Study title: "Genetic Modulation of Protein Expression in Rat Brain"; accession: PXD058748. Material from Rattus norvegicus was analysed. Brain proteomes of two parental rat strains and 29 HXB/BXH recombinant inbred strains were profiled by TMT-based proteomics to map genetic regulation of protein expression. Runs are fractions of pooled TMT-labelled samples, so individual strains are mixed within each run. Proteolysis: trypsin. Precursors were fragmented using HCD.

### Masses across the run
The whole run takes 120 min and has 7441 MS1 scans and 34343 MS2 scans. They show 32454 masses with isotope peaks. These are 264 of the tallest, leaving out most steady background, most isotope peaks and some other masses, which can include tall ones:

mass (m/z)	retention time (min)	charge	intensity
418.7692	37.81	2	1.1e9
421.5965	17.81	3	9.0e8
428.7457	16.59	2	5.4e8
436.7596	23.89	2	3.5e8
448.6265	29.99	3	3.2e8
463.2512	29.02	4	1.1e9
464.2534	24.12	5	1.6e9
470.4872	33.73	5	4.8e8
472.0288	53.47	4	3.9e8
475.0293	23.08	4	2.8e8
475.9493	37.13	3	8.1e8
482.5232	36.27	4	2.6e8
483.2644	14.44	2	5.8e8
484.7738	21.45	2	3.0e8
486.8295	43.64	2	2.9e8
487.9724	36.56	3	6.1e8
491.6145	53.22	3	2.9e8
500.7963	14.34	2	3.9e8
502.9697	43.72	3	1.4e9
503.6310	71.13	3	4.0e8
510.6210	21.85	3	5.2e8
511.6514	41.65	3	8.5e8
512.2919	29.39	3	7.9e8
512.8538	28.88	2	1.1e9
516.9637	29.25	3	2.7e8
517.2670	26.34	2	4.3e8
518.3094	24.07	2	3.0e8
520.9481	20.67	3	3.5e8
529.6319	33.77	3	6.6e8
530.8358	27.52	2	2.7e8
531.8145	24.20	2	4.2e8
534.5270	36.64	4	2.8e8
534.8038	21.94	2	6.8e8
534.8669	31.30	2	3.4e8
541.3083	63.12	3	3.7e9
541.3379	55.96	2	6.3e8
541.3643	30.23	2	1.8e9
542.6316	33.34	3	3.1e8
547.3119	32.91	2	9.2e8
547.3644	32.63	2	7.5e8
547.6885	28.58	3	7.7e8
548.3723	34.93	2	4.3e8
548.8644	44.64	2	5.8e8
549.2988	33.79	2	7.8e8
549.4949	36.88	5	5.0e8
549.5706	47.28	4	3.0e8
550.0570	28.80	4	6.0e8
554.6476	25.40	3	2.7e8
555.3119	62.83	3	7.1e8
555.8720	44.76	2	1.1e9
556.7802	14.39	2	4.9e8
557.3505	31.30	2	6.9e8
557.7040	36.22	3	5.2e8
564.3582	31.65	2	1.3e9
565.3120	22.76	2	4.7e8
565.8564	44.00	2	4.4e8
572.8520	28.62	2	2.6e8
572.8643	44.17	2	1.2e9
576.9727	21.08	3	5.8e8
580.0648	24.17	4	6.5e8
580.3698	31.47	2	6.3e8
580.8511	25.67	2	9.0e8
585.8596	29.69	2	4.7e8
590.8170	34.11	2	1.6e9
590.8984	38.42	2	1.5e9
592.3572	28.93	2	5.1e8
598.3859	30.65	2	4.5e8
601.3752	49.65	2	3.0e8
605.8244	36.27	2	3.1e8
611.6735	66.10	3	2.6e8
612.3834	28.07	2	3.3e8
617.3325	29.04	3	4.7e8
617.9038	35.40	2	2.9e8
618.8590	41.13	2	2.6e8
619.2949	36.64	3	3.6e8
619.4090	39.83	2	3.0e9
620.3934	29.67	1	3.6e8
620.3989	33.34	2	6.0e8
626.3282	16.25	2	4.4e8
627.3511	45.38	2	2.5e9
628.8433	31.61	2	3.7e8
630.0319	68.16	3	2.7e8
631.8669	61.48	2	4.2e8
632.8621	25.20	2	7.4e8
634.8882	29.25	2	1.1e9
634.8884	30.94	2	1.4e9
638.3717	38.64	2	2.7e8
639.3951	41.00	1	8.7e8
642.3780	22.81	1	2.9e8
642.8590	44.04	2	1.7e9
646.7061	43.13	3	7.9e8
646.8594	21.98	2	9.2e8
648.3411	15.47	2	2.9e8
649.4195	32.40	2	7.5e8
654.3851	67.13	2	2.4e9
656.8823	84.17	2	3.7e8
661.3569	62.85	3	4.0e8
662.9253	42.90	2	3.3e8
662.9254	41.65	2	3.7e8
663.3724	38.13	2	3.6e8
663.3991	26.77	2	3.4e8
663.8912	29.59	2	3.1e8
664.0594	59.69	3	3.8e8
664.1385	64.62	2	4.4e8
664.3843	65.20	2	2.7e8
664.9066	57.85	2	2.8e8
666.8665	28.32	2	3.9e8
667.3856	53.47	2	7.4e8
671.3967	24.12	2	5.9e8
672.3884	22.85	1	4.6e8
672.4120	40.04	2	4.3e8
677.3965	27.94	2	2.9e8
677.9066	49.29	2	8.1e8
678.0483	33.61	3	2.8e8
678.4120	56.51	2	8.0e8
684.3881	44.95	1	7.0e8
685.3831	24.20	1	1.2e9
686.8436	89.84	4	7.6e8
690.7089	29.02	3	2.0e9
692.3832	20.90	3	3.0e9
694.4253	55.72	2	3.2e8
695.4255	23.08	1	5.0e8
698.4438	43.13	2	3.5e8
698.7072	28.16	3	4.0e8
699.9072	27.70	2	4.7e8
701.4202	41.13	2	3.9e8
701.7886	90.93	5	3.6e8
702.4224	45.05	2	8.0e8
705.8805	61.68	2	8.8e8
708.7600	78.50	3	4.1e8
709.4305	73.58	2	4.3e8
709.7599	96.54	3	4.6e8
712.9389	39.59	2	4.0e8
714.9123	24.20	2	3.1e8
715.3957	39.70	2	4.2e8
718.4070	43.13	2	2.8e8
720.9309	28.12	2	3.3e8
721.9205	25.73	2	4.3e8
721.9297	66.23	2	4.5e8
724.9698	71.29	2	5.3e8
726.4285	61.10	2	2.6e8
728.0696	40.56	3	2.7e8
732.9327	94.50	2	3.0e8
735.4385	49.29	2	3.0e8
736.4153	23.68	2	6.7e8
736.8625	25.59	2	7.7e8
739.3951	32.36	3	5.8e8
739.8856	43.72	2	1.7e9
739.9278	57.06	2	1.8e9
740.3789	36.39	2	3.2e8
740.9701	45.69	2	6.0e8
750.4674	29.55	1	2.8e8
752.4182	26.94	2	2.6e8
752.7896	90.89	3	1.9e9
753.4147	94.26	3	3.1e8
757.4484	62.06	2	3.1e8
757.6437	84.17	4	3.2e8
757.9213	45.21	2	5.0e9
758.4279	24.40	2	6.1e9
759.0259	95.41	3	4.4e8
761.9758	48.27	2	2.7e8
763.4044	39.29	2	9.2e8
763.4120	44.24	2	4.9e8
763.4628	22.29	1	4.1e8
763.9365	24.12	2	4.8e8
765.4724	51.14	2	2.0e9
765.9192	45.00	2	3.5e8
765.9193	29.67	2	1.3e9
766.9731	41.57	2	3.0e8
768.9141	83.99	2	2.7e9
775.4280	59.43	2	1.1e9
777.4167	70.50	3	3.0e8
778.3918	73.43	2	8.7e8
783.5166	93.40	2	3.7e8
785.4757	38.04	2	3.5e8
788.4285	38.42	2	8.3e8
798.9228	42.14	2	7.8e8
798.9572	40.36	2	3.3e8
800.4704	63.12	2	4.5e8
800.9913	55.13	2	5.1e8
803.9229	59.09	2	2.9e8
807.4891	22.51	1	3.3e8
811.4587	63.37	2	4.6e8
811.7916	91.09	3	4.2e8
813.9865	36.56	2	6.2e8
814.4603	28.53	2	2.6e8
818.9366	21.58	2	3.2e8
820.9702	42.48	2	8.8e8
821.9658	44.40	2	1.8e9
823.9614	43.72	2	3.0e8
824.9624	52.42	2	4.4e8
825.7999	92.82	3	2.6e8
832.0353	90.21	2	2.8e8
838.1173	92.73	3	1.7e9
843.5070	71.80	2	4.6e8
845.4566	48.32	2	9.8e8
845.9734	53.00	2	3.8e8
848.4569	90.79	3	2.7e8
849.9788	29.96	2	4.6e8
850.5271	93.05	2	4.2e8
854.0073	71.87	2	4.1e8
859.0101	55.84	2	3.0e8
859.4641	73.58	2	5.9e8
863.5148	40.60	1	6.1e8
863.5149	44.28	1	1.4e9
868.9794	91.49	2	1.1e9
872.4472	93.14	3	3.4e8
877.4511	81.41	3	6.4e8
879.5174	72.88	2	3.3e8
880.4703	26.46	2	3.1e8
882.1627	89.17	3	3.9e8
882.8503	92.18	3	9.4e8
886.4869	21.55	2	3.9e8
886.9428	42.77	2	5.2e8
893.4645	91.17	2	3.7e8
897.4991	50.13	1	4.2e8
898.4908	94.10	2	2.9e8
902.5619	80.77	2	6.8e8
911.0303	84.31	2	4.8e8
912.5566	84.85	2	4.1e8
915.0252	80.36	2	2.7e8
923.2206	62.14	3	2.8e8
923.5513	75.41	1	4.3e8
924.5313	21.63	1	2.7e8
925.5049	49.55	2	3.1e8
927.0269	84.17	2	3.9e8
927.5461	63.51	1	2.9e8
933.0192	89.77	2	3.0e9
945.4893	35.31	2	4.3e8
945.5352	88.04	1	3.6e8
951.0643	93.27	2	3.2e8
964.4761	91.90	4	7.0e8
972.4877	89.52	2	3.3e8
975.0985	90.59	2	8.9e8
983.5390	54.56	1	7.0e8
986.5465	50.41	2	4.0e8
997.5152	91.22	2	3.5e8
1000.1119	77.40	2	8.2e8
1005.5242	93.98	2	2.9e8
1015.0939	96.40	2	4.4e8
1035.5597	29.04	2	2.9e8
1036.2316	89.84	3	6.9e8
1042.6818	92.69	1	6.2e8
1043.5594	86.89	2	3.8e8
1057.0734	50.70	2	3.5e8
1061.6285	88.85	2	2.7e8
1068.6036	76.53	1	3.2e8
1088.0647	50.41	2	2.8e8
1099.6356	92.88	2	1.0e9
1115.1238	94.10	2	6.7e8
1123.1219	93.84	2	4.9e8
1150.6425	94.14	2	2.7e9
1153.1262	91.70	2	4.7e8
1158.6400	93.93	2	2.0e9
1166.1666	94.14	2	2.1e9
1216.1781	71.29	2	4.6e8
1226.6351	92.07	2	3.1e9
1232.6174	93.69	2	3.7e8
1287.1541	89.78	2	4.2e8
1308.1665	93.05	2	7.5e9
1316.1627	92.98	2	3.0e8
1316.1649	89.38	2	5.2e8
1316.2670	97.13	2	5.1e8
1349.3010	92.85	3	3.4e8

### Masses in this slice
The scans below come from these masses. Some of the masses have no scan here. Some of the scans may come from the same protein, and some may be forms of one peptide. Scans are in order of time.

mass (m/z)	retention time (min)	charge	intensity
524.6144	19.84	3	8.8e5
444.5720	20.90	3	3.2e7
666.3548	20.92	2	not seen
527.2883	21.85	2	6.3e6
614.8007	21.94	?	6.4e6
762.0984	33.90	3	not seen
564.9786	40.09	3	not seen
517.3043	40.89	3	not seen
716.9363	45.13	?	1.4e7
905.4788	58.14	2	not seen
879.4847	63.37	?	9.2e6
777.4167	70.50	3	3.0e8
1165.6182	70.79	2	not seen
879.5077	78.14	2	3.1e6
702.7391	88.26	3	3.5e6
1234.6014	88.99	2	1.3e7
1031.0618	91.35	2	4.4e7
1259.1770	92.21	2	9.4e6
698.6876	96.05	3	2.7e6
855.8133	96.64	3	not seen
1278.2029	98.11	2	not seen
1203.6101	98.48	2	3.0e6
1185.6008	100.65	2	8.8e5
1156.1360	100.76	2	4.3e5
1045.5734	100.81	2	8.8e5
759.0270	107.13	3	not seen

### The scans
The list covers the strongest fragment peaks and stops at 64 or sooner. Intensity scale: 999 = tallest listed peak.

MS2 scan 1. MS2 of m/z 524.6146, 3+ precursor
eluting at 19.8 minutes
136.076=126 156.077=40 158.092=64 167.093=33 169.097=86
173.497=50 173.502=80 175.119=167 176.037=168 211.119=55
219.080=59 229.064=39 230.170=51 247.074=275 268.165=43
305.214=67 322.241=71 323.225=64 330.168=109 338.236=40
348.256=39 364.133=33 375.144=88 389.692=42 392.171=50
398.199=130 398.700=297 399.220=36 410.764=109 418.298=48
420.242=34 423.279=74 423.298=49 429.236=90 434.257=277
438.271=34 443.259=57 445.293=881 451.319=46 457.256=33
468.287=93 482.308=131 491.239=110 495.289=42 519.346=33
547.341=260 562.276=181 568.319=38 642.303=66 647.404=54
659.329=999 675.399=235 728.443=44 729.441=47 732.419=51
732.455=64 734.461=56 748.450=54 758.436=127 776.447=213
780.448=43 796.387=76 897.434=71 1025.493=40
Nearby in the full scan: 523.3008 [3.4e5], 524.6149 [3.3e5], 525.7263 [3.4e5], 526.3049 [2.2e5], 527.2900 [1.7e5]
Best match: [TMTpro]-ELQTHPAVC[Carbamidomethyl]GR (prob. 99%)
Annotated peaks:
ion	m/z
y1-NH3	158.09
int. PA	169.10
y1	175.12
int. PAV	268.17
cleaved tag	305.21
y6^2	330.17
y3-NH3	375.14
y3	392.17
y7^2	398.70
b1	434.26
b5^2	457.26
y4	491.24
a2	519.35
b2	547.34
y5	562.28
y6-NH3	642.30
a3	647.40
y6	659.33
b3	675.40
a4	748.45
b4-H2O	758.44
b4	776.45
y7	796.39
y8	897.43
y9	1025.49

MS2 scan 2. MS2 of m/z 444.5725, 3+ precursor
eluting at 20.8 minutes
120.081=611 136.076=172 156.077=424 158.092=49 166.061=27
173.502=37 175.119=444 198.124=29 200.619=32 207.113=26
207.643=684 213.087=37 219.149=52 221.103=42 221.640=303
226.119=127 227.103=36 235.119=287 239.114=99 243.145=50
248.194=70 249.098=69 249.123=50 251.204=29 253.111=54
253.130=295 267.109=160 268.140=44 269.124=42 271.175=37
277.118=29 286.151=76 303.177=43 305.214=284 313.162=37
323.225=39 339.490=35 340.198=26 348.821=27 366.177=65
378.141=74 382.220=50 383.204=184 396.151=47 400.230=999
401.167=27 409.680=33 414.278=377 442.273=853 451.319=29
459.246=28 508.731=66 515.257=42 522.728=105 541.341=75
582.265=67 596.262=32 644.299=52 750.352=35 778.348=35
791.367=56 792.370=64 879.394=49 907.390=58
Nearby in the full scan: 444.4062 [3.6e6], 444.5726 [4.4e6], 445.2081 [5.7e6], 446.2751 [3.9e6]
Best match: [TMTpro]-HVFEDPQR (prob. 99%)
Annotated peaks:
ion	m/z
imm. F	120.08
y1-NH3	158.09
y1	175.12
int. PQ-CO	198.12
y3^2	200.62
int. DP	213.09
b1^2	221.64
int. PQ	226.12
int. FE-CO	249.12
b2^2	271.18
int. FE	277.12
y2-NH3	286.15
y2	303.18
cleaved tag	305.21
y3-H2O	382.22
y3-NH3	383.20
y3	400.23
a1	414.28
b1	442.27
y4	515.26
b2	541.34
y5	644.30
y6	791.37

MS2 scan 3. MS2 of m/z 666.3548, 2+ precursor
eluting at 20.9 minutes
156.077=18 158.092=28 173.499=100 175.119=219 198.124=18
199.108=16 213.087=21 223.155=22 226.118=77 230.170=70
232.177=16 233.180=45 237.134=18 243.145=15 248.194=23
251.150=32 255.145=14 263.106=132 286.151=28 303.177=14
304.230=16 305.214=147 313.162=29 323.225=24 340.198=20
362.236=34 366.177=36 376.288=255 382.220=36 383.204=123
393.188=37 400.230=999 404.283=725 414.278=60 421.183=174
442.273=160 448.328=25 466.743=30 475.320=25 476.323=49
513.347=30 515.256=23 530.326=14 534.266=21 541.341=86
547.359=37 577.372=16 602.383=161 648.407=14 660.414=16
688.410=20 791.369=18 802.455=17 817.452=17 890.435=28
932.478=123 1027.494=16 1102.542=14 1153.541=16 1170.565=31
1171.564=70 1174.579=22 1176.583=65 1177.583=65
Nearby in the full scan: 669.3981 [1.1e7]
Same neutral mass as scan 2, in a different charge state and at about the same time. The peaks in common include scan 2's b1, b2, y1, y2, y3, y4 and y6.
Best match: [TMTpro]-HVFEDPQR (prob. 99%)
Annotated peaks:
ion	m/z
y1-NH3	158.09
y1	175.12
int. PQ-CO	198.12
int. DP	213.09
int. PQ	226.12
y2-NH3	286.15
y2	303.18
cleaved tag	305.21
y3-H2O	382.22
y3-NH3	383.20
y3	400.23
a1	414.28
b1	442.27
b5^2	466.74
a2	513.35
y4	515.26
b2	541.34
a3	660.41
b3	688.41
y6	791.37
b4	817.45
y7	890.44
b5	932.48

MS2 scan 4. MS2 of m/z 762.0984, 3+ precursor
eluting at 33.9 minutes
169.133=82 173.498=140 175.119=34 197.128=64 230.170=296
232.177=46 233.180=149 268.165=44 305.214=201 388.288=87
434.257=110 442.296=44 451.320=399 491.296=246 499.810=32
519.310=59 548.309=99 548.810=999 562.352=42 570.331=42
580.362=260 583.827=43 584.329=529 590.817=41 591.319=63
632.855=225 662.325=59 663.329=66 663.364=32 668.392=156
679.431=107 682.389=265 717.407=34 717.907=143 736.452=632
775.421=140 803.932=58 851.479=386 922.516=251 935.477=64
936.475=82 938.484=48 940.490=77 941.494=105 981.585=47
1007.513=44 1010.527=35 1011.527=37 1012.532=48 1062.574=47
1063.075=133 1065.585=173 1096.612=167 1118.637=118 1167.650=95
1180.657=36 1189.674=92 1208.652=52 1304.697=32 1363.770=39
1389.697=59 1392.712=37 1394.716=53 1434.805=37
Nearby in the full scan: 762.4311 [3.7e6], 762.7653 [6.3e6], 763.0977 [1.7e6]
Best match: [TMTpro]-EDK[TMTpro]DHATSLVEK[TMTpro] (prob. 70%)
Annotated peaks:
ion	m/z
cleaved tag	305.21
b1	434.26
y1	451.32
b3^2	491.30
b4^2	548.81
y2-H2O	562.35
y2	580.36
int. DK[TMTpro]D	663.36
y3	679.43
b3	981.59
b4	1096.61
b6	1304.70
Further peaks fit a co-eluting peptide: [TMTpro]-EK[TMTpro]DDAPVADGVEK[TMTpro], charge 3, m/z 762.43; its peaks: y4 736.45, y5 851.48, y6 922.52, y8 1118.64, b5 1167.65, y9 1189.67, b7 1363.77, b8 1434.81

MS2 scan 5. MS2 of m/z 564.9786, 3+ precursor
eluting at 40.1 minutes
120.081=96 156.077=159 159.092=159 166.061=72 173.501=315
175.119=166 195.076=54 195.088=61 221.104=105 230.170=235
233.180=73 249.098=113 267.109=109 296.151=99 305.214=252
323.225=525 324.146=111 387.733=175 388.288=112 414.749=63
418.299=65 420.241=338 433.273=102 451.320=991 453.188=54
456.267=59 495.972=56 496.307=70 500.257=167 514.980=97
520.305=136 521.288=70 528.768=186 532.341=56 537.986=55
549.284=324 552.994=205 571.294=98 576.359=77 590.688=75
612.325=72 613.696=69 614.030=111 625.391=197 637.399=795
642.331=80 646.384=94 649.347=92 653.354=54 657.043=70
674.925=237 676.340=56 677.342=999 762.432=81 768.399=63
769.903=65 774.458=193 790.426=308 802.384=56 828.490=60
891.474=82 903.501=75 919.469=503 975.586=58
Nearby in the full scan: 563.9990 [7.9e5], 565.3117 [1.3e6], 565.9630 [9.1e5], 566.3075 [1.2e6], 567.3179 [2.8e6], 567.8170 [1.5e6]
Best match: [TMTpro]-DEQIEHWK[TMTpro] (prob. 99%)
Annotated peaks:
ion	m/z
imm. W	159.09
int. EH-H2O	249.10
int. EH	267.11
int. HW-CO	296.15
cleaved tag	305.21
int. HW	324.15
y3^2	387.73
b1	420.24
y1	451.32
int. EHW	453.19
a2	521.29
b6^2	528.77
b2	549.28
y2	637.40
a3	649.35
b3	677.34
a4	762.43
y3	774.46
b4	790.43
a5	891.47
y4	903.50
b5	919.47

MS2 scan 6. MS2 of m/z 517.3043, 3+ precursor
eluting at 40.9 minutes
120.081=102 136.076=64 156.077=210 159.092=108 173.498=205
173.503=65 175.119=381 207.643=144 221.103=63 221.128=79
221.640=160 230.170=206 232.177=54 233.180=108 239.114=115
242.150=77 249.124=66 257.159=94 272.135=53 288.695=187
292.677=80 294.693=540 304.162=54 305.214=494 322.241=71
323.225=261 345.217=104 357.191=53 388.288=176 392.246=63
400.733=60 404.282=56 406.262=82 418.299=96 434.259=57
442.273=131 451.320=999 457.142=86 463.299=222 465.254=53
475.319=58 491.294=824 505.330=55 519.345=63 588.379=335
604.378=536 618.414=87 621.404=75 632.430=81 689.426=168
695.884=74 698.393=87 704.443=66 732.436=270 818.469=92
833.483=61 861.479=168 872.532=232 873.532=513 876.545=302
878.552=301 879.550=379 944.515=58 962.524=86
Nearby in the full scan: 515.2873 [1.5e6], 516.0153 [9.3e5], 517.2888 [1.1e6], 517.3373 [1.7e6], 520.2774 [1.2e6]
Best match: [TMTpro]-WLQETHK[TMTpro] (prob. 99%)
Annotated peaks:
ion	m/z
imm. W	159.09
int. TH-H2O	221.10
int. TH	239.11
int. LQ	242.15
y2^2	294.69
cleaved tag	305.21
y3^2	345.22
y4-H2O^2	400.73
y1	451.32
a1	463.30
y5-NH3^2	465.25
b1	491.29
y2	588.38
b2	604.38
y3	689.43
a3	704.44
b3	732.44
y4	818.47
a4	833.48
b4	861.48
b5-H2O	944.52
b5	962.52

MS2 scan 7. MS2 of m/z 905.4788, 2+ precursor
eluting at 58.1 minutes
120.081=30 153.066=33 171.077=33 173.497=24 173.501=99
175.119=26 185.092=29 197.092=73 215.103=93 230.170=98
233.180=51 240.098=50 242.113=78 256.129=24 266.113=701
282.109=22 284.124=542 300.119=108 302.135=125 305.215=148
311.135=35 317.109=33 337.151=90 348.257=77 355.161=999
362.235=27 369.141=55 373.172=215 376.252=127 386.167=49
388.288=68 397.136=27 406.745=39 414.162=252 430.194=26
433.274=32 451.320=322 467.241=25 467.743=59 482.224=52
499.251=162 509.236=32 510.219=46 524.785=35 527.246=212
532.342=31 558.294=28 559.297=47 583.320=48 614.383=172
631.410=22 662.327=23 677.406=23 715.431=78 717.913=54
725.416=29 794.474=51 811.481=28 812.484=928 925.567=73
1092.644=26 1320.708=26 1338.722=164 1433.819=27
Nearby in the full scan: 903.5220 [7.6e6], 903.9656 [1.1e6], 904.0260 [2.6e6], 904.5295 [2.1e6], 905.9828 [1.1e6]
Best match: [Acetyl]-ATSAVPSDNLPTYK[TMTpro] (prob. 99%)
Annotated peaks:
ion	m/z
int. PS	185.09
b2-H2O	197.09
b2	215.10
int. PSD-H2O	282.11
b3-H2O	284.12
int. PSD	300.12
b3	302.14
cleaved tag	305.22
int. SDN	317.11
b4-H2O	355.16
b4	373.17
int. PSDN	414.16
int. SDNL	430.19
y1	451.32
int. PSDNL	527.25
y2	614.38
y3	715.43
y4-H2O	794.47
y4	812.48
y5	925.57
y9-H2O	1320.71
y9	1338.72

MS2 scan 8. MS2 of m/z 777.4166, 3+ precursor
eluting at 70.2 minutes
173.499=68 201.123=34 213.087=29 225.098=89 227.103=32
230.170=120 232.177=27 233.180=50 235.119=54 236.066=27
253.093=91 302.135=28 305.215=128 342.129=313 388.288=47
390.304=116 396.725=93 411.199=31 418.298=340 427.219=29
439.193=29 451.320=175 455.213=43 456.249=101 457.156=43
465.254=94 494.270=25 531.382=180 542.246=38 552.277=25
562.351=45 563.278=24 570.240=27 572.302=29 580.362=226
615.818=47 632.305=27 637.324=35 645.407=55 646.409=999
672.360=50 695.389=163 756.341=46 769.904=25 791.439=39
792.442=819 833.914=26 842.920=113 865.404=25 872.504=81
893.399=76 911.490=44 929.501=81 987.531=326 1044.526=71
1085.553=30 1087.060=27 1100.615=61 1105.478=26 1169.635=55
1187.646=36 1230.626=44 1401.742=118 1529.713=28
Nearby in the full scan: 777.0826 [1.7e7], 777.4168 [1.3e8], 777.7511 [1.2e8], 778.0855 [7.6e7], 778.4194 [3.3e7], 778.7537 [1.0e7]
Best match: [TMTpro]-LLDPEDISVDHPDEK[TMTpro] (prob. 99%)
Annotated peaks:
ion	m/z
int. IS	201.12
int. DP	213.09
int. DH-CO	225.10
int. PE	227.10
int. HP	235.12
int. DH	253.09
int. SVD	302.14
cleaved tag	305.22
int. DPE	342.13
a1	390.30
y4^2	396.73
b1	418.30
int. SVDH	439.19
y1	451.32
int. LDPE	455.21
y5-H2O^2	456.25
int. DPED	457.16
y5^2	465.25
b2	531.38
int. PEDIS	542.25
y2-H2O	562.35
y7^2	572.30
y2	580.36
y8^2	615.82
b3	646.41
y9^2	672.36
y3	695.39
b11^2	769.90
y4	792.44
y12-H2O^2	833.91
y12^2	842.92
b5	872.50
y5-H2O	911.49
y5	929.50
b6	987.53
y6	1044.53
b7	1100.62
b8-H2O	1169.64
b8	1187.65
y8	1230.63
b10	1401.74

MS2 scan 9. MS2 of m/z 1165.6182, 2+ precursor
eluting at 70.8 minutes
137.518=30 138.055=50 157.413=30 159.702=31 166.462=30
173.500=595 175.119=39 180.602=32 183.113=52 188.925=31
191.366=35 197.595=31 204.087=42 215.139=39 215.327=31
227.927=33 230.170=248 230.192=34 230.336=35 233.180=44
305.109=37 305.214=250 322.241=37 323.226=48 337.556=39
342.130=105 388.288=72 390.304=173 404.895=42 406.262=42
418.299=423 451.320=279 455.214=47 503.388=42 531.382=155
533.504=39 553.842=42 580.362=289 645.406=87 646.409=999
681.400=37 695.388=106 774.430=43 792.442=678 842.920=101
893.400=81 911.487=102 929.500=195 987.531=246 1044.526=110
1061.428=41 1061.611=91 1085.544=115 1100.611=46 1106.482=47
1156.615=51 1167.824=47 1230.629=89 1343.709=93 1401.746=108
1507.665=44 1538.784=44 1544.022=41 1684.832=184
Same neutral mass as scan 8, at another charge. The peaks in common include scan 8's y1, y2, y3, y4, y5, y6, y8 and y12^2.
Best match: [TMTpro]-LLDPEDISVDHPDEK[TMTpro] (prob. 99%)
Annotated peaks:
ion	m/z
cleaved tag	305.21
int. DPE	342.13
a1	390.30
b1	418.30
y1	451.32
int. LDPE	455.21
a2	503.39
b2	531.38
y2	580.36
b3	646.41
y3	695.39
y4-H2O	774.43
y4	792.44
y12^2	842.92
y5-H2O	911.49
y5	929.50
b6	987.53
y6	1044.53
b7	1100.61
parent-H2O^2	1156.62
y8	1230.63
y9	1343.71
b10	1401.75
y12	1684.83

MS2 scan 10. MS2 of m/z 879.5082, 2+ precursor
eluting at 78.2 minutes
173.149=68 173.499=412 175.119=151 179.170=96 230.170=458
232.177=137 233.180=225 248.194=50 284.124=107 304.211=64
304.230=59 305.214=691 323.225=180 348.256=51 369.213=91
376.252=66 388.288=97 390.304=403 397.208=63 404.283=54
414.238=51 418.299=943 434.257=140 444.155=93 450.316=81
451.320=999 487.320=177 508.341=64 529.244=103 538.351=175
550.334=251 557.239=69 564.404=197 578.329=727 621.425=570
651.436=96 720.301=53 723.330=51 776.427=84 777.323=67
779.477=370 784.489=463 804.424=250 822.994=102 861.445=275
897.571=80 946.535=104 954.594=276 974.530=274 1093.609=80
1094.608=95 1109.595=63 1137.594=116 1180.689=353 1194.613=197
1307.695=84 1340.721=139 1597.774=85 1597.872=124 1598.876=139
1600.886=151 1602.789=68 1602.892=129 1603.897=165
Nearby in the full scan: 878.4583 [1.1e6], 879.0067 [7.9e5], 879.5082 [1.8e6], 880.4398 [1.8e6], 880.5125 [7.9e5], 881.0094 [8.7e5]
Best match: [TMTpro]-LC[Carbamidomethyl]PEGLYGIK[TMTpro] (prob. 99%)
Annotated peaks:
ion	m/z
int. PEG	284.12
cleaved tag	305.21
a1	390.30
int. PEGL	397.21
b1	418.30
int. C[Carbamidomethyl]PEG	444.16
y1	451.32
a2	550.33
y2	564.40
b2	578.33
y3	621.43
a4	776.43
y4	784.49
b4	804.42
b5	861.45
y5	897.57
a6	946.54
y6	954.59
b6	974.53
a7	1109.60
b7	1137.59
y8	1180.69
b8	1194.61
b9	1307.70
y9	1340.72

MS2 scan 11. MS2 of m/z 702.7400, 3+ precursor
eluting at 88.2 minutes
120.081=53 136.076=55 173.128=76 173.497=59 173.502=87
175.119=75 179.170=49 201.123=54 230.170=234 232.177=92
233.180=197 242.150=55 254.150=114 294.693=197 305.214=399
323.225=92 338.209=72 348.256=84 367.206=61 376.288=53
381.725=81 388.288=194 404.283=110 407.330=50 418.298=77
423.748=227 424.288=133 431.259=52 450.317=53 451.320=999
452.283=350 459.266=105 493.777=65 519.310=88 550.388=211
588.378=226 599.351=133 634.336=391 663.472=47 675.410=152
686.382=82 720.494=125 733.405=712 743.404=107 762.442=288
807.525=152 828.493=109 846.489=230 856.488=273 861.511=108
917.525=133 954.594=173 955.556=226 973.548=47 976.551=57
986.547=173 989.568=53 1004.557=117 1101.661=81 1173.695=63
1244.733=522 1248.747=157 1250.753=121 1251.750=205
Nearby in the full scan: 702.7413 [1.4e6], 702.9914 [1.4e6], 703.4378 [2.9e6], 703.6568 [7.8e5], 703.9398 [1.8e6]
Best match: [TMTpro]-VDDVLASLQVSSHK[TMTpro] (prob. 99%)
Annotated peaks:
ion	m/z
int. SL-CO	173.13
int. SL	201.12
int. LQ	242.15
y2^2	294.69
cleaved tag	305.21
y3^2	338.21
a1	376.29
y4^2	381.73
b1	404.28
y5^2	431.26
y1	451.32
b2	519.31
y2	588.38
b3	634.34
y3	675.41
b4	733.41
y4	762.44
b5	846.49
y5	861.51
b6	917.53
b7-H2O	986.55
y6	989.57
b7	1004.56

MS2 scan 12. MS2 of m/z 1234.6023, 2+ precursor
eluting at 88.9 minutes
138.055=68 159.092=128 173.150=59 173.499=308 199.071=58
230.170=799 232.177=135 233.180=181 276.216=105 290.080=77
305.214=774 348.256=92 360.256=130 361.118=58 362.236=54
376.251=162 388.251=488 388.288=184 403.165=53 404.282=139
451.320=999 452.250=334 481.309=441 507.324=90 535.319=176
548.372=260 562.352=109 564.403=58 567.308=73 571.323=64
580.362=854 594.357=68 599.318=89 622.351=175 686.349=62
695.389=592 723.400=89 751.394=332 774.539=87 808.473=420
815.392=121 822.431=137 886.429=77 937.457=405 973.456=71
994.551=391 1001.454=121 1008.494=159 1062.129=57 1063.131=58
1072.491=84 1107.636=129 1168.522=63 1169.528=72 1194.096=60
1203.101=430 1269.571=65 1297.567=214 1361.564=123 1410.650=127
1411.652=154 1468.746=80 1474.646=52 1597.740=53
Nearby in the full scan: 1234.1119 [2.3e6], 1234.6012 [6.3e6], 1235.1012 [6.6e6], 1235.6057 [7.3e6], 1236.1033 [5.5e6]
Best match: [TMTpro]-M[Oxidation]FSEADAC[Carbamidomethyl]ELWIDEK[TMTpro] (prob. 99%)
Annotated peaks:
ion	m/z
imm. W	159.09
cleaved tag	305.21
int. AC[Carbamidomethyl]E	361.12
int. C[Carbamidomethyl]EL	403.17
y1	451.32
b1	452.25
b2-CH4SO	535.32
y2-H2O	562.35
a2	571.32
y2	580.36
b2	599.32
b3-CH4SO	622.35
b3	686.35
y3	695.39
b4-CH4SO	751.39
y4	808.47
b4	815.39
b5-CH4SO	822.43
b5	886.43
b6-CH4SO	937.46
a6	973.46
y5	994.55
b6	1001.45
b7-CH4SO	1008.49
b7	1072.49
y6	1107.64
b8-CH4SO	1168.52
b8-CH4SO isotope	1169.53
b9-CH4SO	1297.57
b9	1361.56
b10-CH4SO	1410.65
b10-CH4SO isotope	1411.65
b10	1474.65

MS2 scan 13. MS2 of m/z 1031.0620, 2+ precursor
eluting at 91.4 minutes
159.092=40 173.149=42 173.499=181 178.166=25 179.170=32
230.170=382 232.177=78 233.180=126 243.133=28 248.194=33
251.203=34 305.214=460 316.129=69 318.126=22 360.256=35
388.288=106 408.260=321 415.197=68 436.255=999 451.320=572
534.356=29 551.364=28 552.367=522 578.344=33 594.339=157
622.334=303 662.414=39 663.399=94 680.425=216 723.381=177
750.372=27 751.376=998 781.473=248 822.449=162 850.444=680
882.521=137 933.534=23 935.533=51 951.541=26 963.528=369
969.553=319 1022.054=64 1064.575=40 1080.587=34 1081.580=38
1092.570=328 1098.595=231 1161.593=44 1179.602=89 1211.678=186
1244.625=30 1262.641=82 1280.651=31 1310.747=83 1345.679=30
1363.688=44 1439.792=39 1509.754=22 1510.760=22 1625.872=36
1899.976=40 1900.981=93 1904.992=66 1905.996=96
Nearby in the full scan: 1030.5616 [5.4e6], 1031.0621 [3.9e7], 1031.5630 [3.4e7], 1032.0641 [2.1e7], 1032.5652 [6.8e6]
Best match: [TMTpro]-MWEVLESTTQTK[TMTpro] (prob. 99%)
Annotated peaks:
ion	m/z
imm. W	159.09
int. LE	243.13
cleaved tag	305.21
int. WE	316.13
int. EST	318.13
a1	408.26
int. WEV	415.20
b1	436.26
y1	451.32
y2-H2O	534.36
y2	552.37
a2	594.34
b2	622.33
y3-H2O	662.41
y3-NH3	663.40
y3	680.43
a3	723.38
b3	751.38
y4	781.47
a4	822.45
b4	850.44
y5	882.52
a5	935.53
y6-H2O	951.54
b5	963.53
y6	969.55
parent-H2O^2	1022.05
a6	1064.58
y7-H2O	1080.59
b6	1092.57
y7	1098.60
b7-H2O	1161.59
b7	1179.60
y8	1211.68
b8-H2O	1262.64
b8	1280.65
y9	1310.75
b9-H2O	1363.69
y10	1439.79
b10	1509.75
b10 isotope	1510.76
y11	1625.87

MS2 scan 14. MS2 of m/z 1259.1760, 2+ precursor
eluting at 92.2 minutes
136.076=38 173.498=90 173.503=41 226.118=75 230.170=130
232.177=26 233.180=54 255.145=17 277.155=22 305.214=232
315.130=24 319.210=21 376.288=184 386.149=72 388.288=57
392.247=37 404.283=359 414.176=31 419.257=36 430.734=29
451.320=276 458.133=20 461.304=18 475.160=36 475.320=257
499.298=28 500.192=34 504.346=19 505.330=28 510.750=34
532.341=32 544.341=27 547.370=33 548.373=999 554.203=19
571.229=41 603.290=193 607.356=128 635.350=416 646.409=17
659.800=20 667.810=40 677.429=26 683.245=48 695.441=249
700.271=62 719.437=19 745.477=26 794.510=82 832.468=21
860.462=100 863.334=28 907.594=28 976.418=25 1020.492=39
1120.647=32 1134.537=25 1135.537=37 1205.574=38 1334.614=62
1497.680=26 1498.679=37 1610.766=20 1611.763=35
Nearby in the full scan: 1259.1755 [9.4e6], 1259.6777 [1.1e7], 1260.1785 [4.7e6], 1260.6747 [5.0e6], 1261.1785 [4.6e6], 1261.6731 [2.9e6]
Best match: [TMTpro]-VAC[Carbamidomethyl]PQC[Carbamidomethyl]NAEYLIVFPK[TMTpro] (prob. 99%)
Annotated peaks:
ion	m/z
imm. Y	136.08
int. PQ	226.12
int. YL	277.16
cleaved tag	305.21
int. NAE	315.13
a1	376.29
int. C[Carbamidomethyl]PQ	386.15
b1	404.28
y1	451.32
int. C[Carbamidomethyl]NAE	475.16
b2	475.32
int. PQC[Carbamidomethyl]N	500.19
y2	548.37
int. PQC[Carbamidomethyl]NA	571.23
a3	607.36
b3	635.35
y3-H2O	677.43
y3	695.44
int. PQC[Carbamidomethyl]NAE	700.27
y4	794.51
a5	832.47
b5	860.46
y5	907.59
b6	1020.49
b7	1134.54
b8	1205.57
b9	1334.61
b10	1497.68
b10 isotope	1498.68
b11	1610.77
b11 isotope	1611.76

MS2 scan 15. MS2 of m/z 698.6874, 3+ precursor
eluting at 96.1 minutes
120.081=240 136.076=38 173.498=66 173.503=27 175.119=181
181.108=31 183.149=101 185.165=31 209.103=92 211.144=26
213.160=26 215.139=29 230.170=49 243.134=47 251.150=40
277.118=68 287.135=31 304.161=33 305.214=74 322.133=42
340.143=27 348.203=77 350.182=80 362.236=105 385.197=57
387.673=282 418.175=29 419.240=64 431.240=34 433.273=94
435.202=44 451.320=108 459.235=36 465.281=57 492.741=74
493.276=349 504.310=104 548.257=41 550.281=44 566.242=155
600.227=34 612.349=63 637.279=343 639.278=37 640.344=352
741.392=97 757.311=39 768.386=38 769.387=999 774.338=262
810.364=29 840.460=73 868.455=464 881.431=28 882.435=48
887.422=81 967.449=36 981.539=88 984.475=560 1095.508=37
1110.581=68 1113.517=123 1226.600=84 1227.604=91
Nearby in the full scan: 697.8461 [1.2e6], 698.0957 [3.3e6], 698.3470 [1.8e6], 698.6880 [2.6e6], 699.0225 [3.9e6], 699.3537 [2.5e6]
Best match: [TMTpro]-GMFEVLEPLHAMMER (prob. 99%)
Annotated peaks:
ion	m/z
imm. F	120.08
y1	175.12
int. HA-CO	181.11
int. PL-CO	183.15
int. VL-CO	185.17
int. HA	209.10
int. PL	211.14
int. VL	213.16
int. LE-CO	215.14
int. LE	243.13
int. LH	251.15
int. FE	277.12
y2-NH3	287.14
y2	304.16
cleaved tag	305.21
int. HAM	340.14
int. PLH	348.20
b1	362.24
y6^2	387.67
y3-NH3	418.18
int. PLHA	419.24
y3	435.20
a2	465.28
y8^2	492.74
b2	493.28
y9-H2O^2	548.26
int. PLHAM	550.28
y4	566.24
a3	612.35
y5	637.28
b3	640.34
a4	741.39
y6-NH3	757.31
b4	769.39
y6	774.34
a5	840.46
b5	868.46
y7	887.42
y8-NH3	967.45
b6	981.54
y8	984.48
y9-H2O	1095.51
b7	1110.58
y9	1113.52
y10	1226.60
y10 isotope	1227.60

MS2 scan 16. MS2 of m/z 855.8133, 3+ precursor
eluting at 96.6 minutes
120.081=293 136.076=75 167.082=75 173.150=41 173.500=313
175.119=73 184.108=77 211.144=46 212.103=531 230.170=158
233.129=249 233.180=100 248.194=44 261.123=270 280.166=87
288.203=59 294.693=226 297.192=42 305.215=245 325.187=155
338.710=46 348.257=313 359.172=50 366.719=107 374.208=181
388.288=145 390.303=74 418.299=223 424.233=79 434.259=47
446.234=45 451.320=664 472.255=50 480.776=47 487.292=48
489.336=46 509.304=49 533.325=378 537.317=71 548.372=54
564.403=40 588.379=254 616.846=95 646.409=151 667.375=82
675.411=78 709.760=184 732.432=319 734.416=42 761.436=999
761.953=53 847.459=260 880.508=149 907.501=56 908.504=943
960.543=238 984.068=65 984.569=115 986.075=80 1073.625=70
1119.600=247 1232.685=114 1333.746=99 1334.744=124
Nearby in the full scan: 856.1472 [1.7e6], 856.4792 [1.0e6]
Best match: [TMTpro]-LDLDFPNLPYLIDGSHK[TMTpro] (prob. 99%)
Annotated peaks:
ion	m/z
imm. F	120.08
imm. Y	136.08
int. PN-CO	184.11
int. LP	211.14
int. PN	212.10
int. PY-CO	233.13
int. PY	261.12
y2^2	294.69
cleaved tag	305.22
int. PNL	325.19
int. FPN	359.17
y4^2	366.72
int. LPY	374.21
a1	390.30
b1	418.30
y5^2	424.23
y1	451.32
int. FPNL	472.26
y6^2	480.78
int. LPYL	487.29
b2	533.33
y7^2	537.32
y2	588.38
b3	646.41
y9^2	667.38
y3	675.41
y4	732.43
b4	761.44
y5	847.46
a5	880.51
b5	908.50
y6	960.54
y7	1073.63
b7	1119.60
b8	1232.69
y9	1333.75
y9 isotope	1334.74

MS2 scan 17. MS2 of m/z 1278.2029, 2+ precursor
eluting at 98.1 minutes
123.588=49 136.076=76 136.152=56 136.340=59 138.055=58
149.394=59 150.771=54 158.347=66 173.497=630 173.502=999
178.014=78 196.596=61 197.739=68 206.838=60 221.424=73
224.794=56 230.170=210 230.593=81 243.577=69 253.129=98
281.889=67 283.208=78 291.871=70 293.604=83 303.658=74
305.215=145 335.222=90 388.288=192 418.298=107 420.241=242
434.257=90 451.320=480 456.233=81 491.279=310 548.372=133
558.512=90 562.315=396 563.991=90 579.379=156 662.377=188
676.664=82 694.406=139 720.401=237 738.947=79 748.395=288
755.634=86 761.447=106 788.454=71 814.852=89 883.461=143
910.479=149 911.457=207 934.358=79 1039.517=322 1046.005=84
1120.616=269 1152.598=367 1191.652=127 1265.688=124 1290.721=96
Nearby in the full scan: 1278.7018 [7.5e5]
Best match: [TMTpro]-DAAWYQLLVAPLSEDQK[TMTpro] (prob. 99%)
Annotated peaks:
ion	m/z
imm. Y	136.08
cleaved tag	305.22
b1	420.24
y1	451.32
b2	491.28
b3	562.32
y2	579.38
y3	694.41
a4	720.40
b4	748.40
a5	883.46
y5	910.48
b5	911.46
b6	1039.52
y7	1120.62
b7	1152.60
y8	1191.65
b8	1265.69
y9	1290.72

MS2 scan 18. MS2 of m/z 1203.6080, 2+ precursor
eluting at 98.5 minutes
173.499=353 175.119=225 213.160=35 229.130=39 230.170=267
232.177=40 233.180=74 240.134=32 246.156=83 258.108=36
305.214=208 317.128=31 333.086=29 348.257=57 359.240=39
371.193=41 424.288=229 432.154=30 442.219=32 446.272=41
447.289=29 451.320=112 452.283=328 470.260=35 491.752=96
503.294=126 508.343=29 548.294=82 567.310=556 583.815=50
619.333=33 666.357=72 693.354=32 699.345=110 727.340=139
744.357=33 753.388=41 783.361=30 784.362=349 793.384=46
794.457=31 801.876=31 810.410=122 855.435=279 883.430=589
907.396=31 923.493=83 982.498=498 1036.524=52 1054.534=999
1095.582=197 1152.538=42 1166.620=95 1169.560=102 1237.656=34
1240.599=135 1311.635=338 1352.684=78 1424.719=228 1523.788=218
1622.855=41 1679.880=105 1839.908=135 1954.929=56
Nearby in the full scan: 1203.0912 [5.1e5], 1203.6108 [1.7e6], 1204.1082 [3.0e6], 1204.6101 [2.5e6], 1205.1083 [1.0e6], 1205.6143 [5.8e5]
Best match: [TMTpro]-FDC[Carbamidomethyl]GVVIAADMLGSYGSLAR (prob. 99%)
Annotated peaks:
ion	m/z
y1	175.12
int. VI	213.16
y2-NH3	229.13
y2	246.16
int. AAD	258.11
cleaved tag	305.21
int. C[Carbamidomethyl]GV	317.13
int. DC[Carbamidomethyl]G	333.09
y3	359.24
int. IAAD	371.19
a1	424.29
int. DC[Carbamidomethyl]GV	432.15
y4	446.27
b1	452.28
y5	503.29
b2	567.31
y6	666.36
a3	699.35
b3	727.34
y7	753.39
b4	784.36
y8-NH3	793.38
y8	810.41
a5	855.44
b5	883.43
y9	923.49
b6	982.50
y10-H2O	1036.52
y10	1054.53
b7	1095.58
y11-NH3	1152.54
b8	1166.62
y11	1169.56
b9	1237.66
y12	1240.60
y13	1311.64
b10	1352.68
y14	1424.72
y15	1523.79
y16	1622.86
y17	1679.88
y18	1839.91
y19	1954.93

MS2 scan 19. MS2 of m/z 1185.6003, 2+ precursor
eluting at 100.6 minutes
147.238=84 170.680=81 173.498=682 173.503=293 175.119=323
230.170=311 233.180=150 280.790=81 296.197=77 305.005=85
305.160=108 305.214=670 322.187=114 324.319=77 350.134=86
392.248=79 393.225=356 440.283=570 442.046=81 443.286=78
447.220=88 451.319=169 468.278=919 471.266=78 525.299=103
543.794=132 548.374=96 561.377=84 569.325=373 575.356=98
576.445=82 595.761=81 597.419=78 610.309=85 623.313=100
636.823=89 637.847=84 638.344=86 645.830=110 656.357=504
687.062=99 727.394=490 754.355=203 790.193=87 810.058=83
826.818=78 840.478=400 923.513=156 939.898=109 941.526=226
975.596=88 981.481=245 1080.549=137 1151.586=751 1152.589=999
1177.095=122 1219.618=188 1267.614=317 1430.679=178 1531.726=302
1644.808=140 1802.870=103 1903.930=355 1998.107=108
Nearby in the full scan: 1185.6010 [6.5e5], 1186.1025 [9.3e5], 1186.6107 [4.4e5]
Best match: [TMTpro]-YTSALTYDAVQVMTEAFR (prob. 99%)
Annotated peaks:
ion	m/z
y1	175.12
y2-NH3	305.16
cleaved tag	305.21
y2	322.19
int. YDA	350.13
y3	393.23
a1	440.28
b1	468.28
b2	569.33
y5	623.31
b3-H2O	638.34
b3	656.36
b4	727.39
y6	754.36
b5	840.48
b6-H2O	923.51
b6	941.53
y8	981.48
y9	1080.55
y10	1151.59
y10 isotope	1152.59
parent-NH3^2	1177.10
b8	1219.62

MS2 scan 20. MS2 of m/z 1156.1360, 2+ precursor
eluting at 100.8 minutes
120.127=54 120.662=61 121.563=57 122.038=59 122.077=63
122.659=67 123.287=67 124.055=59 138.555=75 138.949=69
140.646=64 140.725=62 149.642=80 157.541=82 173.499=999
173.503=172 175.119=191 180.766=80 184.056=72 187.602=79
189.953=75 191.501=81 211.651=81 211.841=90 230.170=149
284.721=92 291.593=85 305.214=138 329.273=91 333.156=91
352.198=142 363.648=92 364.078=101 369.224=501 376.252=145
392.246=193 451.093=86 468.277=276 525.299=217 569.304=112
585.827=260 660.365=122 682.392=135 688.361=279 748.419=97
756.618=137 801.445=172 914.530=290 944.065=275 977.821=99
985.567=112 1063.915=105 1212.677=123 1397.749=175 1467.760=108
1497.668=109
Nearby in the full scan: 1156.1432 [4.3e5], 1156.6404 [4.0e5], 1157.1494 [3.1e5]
Best match: [TMTpro]-YGYLLANAFVNVLAEPPR (prob. 99%)
Annotated peaks:
ion	m/z
y1	175.12
cleaved tag	305.21
int. NAF	333.16
y3-NH3	352.20
y3	369.22
b1	468.28
b2	525.30
y5	569.30
a3	660.37
y6	682.39
b3	688.36
b4	801.45
b5	914.53
b6	985.57
y11	1212.68
y13	1397.75

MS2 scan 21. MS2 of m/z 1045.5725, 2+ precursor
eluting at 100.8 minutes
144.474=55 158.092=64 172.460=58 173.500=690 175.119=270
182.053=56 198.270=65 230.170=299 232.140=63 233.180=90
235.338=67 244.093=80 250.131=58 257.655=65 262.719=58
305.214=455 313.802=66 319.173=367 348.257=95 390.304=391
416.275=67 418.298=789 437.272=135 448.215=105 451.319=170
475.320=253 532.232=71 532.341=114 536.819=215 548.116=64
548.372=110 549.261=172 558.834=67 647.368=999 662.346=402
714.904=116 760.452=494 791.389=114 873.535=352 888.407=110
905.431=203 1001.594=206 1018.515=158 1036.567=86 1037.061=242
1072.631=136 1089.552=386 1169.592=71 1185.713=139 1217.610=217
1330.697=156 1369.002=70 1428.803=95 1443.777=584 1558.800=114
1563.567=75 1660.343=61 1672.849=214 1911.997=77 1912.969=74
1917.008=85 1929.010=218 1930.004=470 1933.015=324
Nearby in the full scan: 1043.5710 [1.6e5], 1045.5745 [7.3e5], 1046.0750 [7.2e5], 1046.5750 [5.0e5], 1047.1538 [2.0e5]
Best match: [TMTpro]-LGGDLLQALNEITESGR (prob. 99%)
Annotated peaks:
ion	m/z
y1-NH3	158.09
y1	175.12
y2	232.14
int. NE	244.09
cleaved tag	305.21
y3	319.17
a1	390.30
b1	418.30
y4	448.22
b2	475.32
y5-NH3	532.23
b3	532.34
y5	549.26
b4	647.37
y6	662.35
b5	760.45
y7	791.39
b6	873.54
y8-NH3	888.41
y8	905.43
b7	1001.59
y9	1018.52
parent-H2O^2	1036.57
parent-NH3^2	1037.06
b8	1072.63
y10	1089.55
b9	1185.71
y11	1217.61
y12	1330.70
b11	1428.80
y13	1443.78
y14	1558.80
y16	1672.85

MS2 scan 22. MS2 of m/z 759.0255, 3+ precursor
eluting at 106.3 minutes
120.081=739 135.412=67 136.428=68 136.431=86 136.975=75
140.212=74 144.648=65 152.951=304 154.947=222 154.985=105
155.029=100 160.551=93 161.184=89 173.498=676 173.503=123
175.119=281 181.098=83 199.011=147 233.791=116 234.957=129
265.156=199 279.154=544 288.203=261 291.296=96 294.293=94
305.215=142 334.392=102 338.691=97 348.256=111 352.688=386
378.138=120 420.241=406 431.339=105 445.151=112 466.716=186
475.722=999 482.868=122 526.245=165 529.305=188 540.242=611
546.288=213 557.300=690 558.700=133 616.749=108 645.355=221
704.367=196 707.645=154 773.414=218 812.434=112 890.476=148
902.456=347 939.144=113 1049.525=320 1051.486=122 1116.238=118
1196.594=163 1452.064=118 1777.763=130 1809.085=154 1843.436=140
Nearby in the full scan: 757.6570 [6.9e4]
Best match: [TMTpro]-DHFMDEFFEQVEEIR (prob. 99%)
Annotated peaks:
ion	m/z
imm. F	120.08
y1	175.12
b2^2	279.15
y2	288.20
cleaved tag	305.22
b3^2	352.69
b1	420.24
b5-H2O^2	466.72
b5^2	475.72
a2	529.31
b6^2	540.24
y4	546.29
b2	557.30
y5	645.36
b3	704.37
y6	773.41
y7	902.46
y8	1049.53
y9	1196.59

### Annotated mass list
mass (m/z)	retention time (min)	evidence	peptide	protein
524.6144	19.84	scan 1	[TMTpro]-ELQTHPAVC[Carbamidomethyl]GR	Trafd1
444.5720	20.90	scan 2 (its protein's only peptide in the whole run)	[TMTpro]-HVFEDPQR	Peg10 (rests on one peptide)
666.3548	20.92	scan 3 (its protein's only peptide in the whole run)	[TMTpro]-HVFEDPQR	Peg10 (rests on one peptide)
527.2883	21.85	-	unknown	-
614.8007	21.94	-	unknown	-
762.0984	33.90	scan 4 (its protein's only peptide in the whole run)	[TMTpro]-EDK[TMTpro]DHATSLVEK[TMTpro] (uncertain)	Scgb1b30, if the peptide is right (rests on one peptide)
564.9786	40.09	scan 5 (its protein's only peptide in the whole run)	[TMTpro]-DEQIEHWK[TMTpro]	Kdm1a (rests on one peptide)
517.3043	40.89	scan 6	[TMTpro]-WLQETHK[TMTpro]	Sec14l1
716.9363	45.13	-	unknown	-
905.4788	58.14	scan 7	[Acetyl]-ATSAVPSDNLPTYK[TMTpro]	Mras
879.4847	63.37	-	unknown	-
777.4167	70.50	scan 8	[TMTpro]-LLDPEDISVDHPDEK[TMTpro]	Sptbn1
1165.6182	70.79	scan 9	[TMTpro]-LLDPEDISVDHPDEK[TMTpro]	Sptbn1
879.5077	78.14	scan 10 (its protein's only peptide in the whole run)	[TMTpro]-LC[Carbamidomethyl]PEGLYGIK[TMTpro]	Megf10 (rests on one peptide)
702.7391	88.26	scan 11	[TMTpro]-VDDVLASLQVSSHK[TMTpro]	Sec14l1
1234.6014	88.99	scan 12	[TMTpro]-M[Oxidation]FSEADAC[Carbamidomethyl]ELWIDEK[TMTpro]	Sptbn1
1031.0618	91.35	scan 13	[TMTpro]-MWEVLESTTQTK[TMTpro]	Sptbn1
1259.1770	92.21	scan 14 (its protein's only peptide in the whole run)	[TMTpro]-VAC[Carbamidomethyl]PQC[Carbamidomethyl]NAEYLIVFPK[TMTpro]	Marchf5 (rests on one peptide)
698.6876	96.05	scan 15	[TMTpro]-GMFEVLEPLHAMMER	Mtor
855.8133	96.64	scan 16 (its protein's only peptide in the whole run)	[TMTpro]-LDLDFPNLPYLIDGSHK[TMTpro]	a variant or close relative of Gstm2 (rests on one peptide)
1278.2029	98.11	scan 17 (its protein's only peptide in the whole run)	[TMTpro]-DAAWYQLLVAPLSEDQK[TMTpro]	Ipo8 (rests on one peptide)
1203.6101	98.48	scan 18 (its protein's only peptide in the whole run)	[TMTpro]-FDC[Carbamidomethyl]GVVIAADMLGSYGSLAR	Psmb4 (rests on one peptide)
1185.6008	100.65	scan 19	[TMTpro]-YTSALTYDAVQVMTEAFR	Gria2
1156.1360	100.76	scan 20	[TMTpro]-YGYLLANAFVNVLAEPPR	Nrcam
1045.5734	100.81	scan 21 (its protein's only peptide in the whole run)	[TMTpro]-LGGDLLQALNEITESGR	Itgb2 (rests on one peptide)
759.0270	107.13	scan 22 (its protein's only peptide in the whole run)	[TMTpro]-DHFMDEFFEQVEEIR	Stx1b (rests on one peptide)

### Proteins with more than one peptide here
- Scans 6 and 11: 2 peptides of SEC14-like protein 1 (Sec14l1, A6HL08). These scans cover residues 266-272 and 653-666 of its 720 residues.
- Scans 8, 9, 12 and 13: 3 peptides of Spectrin beta chain (Sptbn1, A6JQC5). These scans cover residues 250-264, 854-868 and 1361-1372 of its 2363 residues.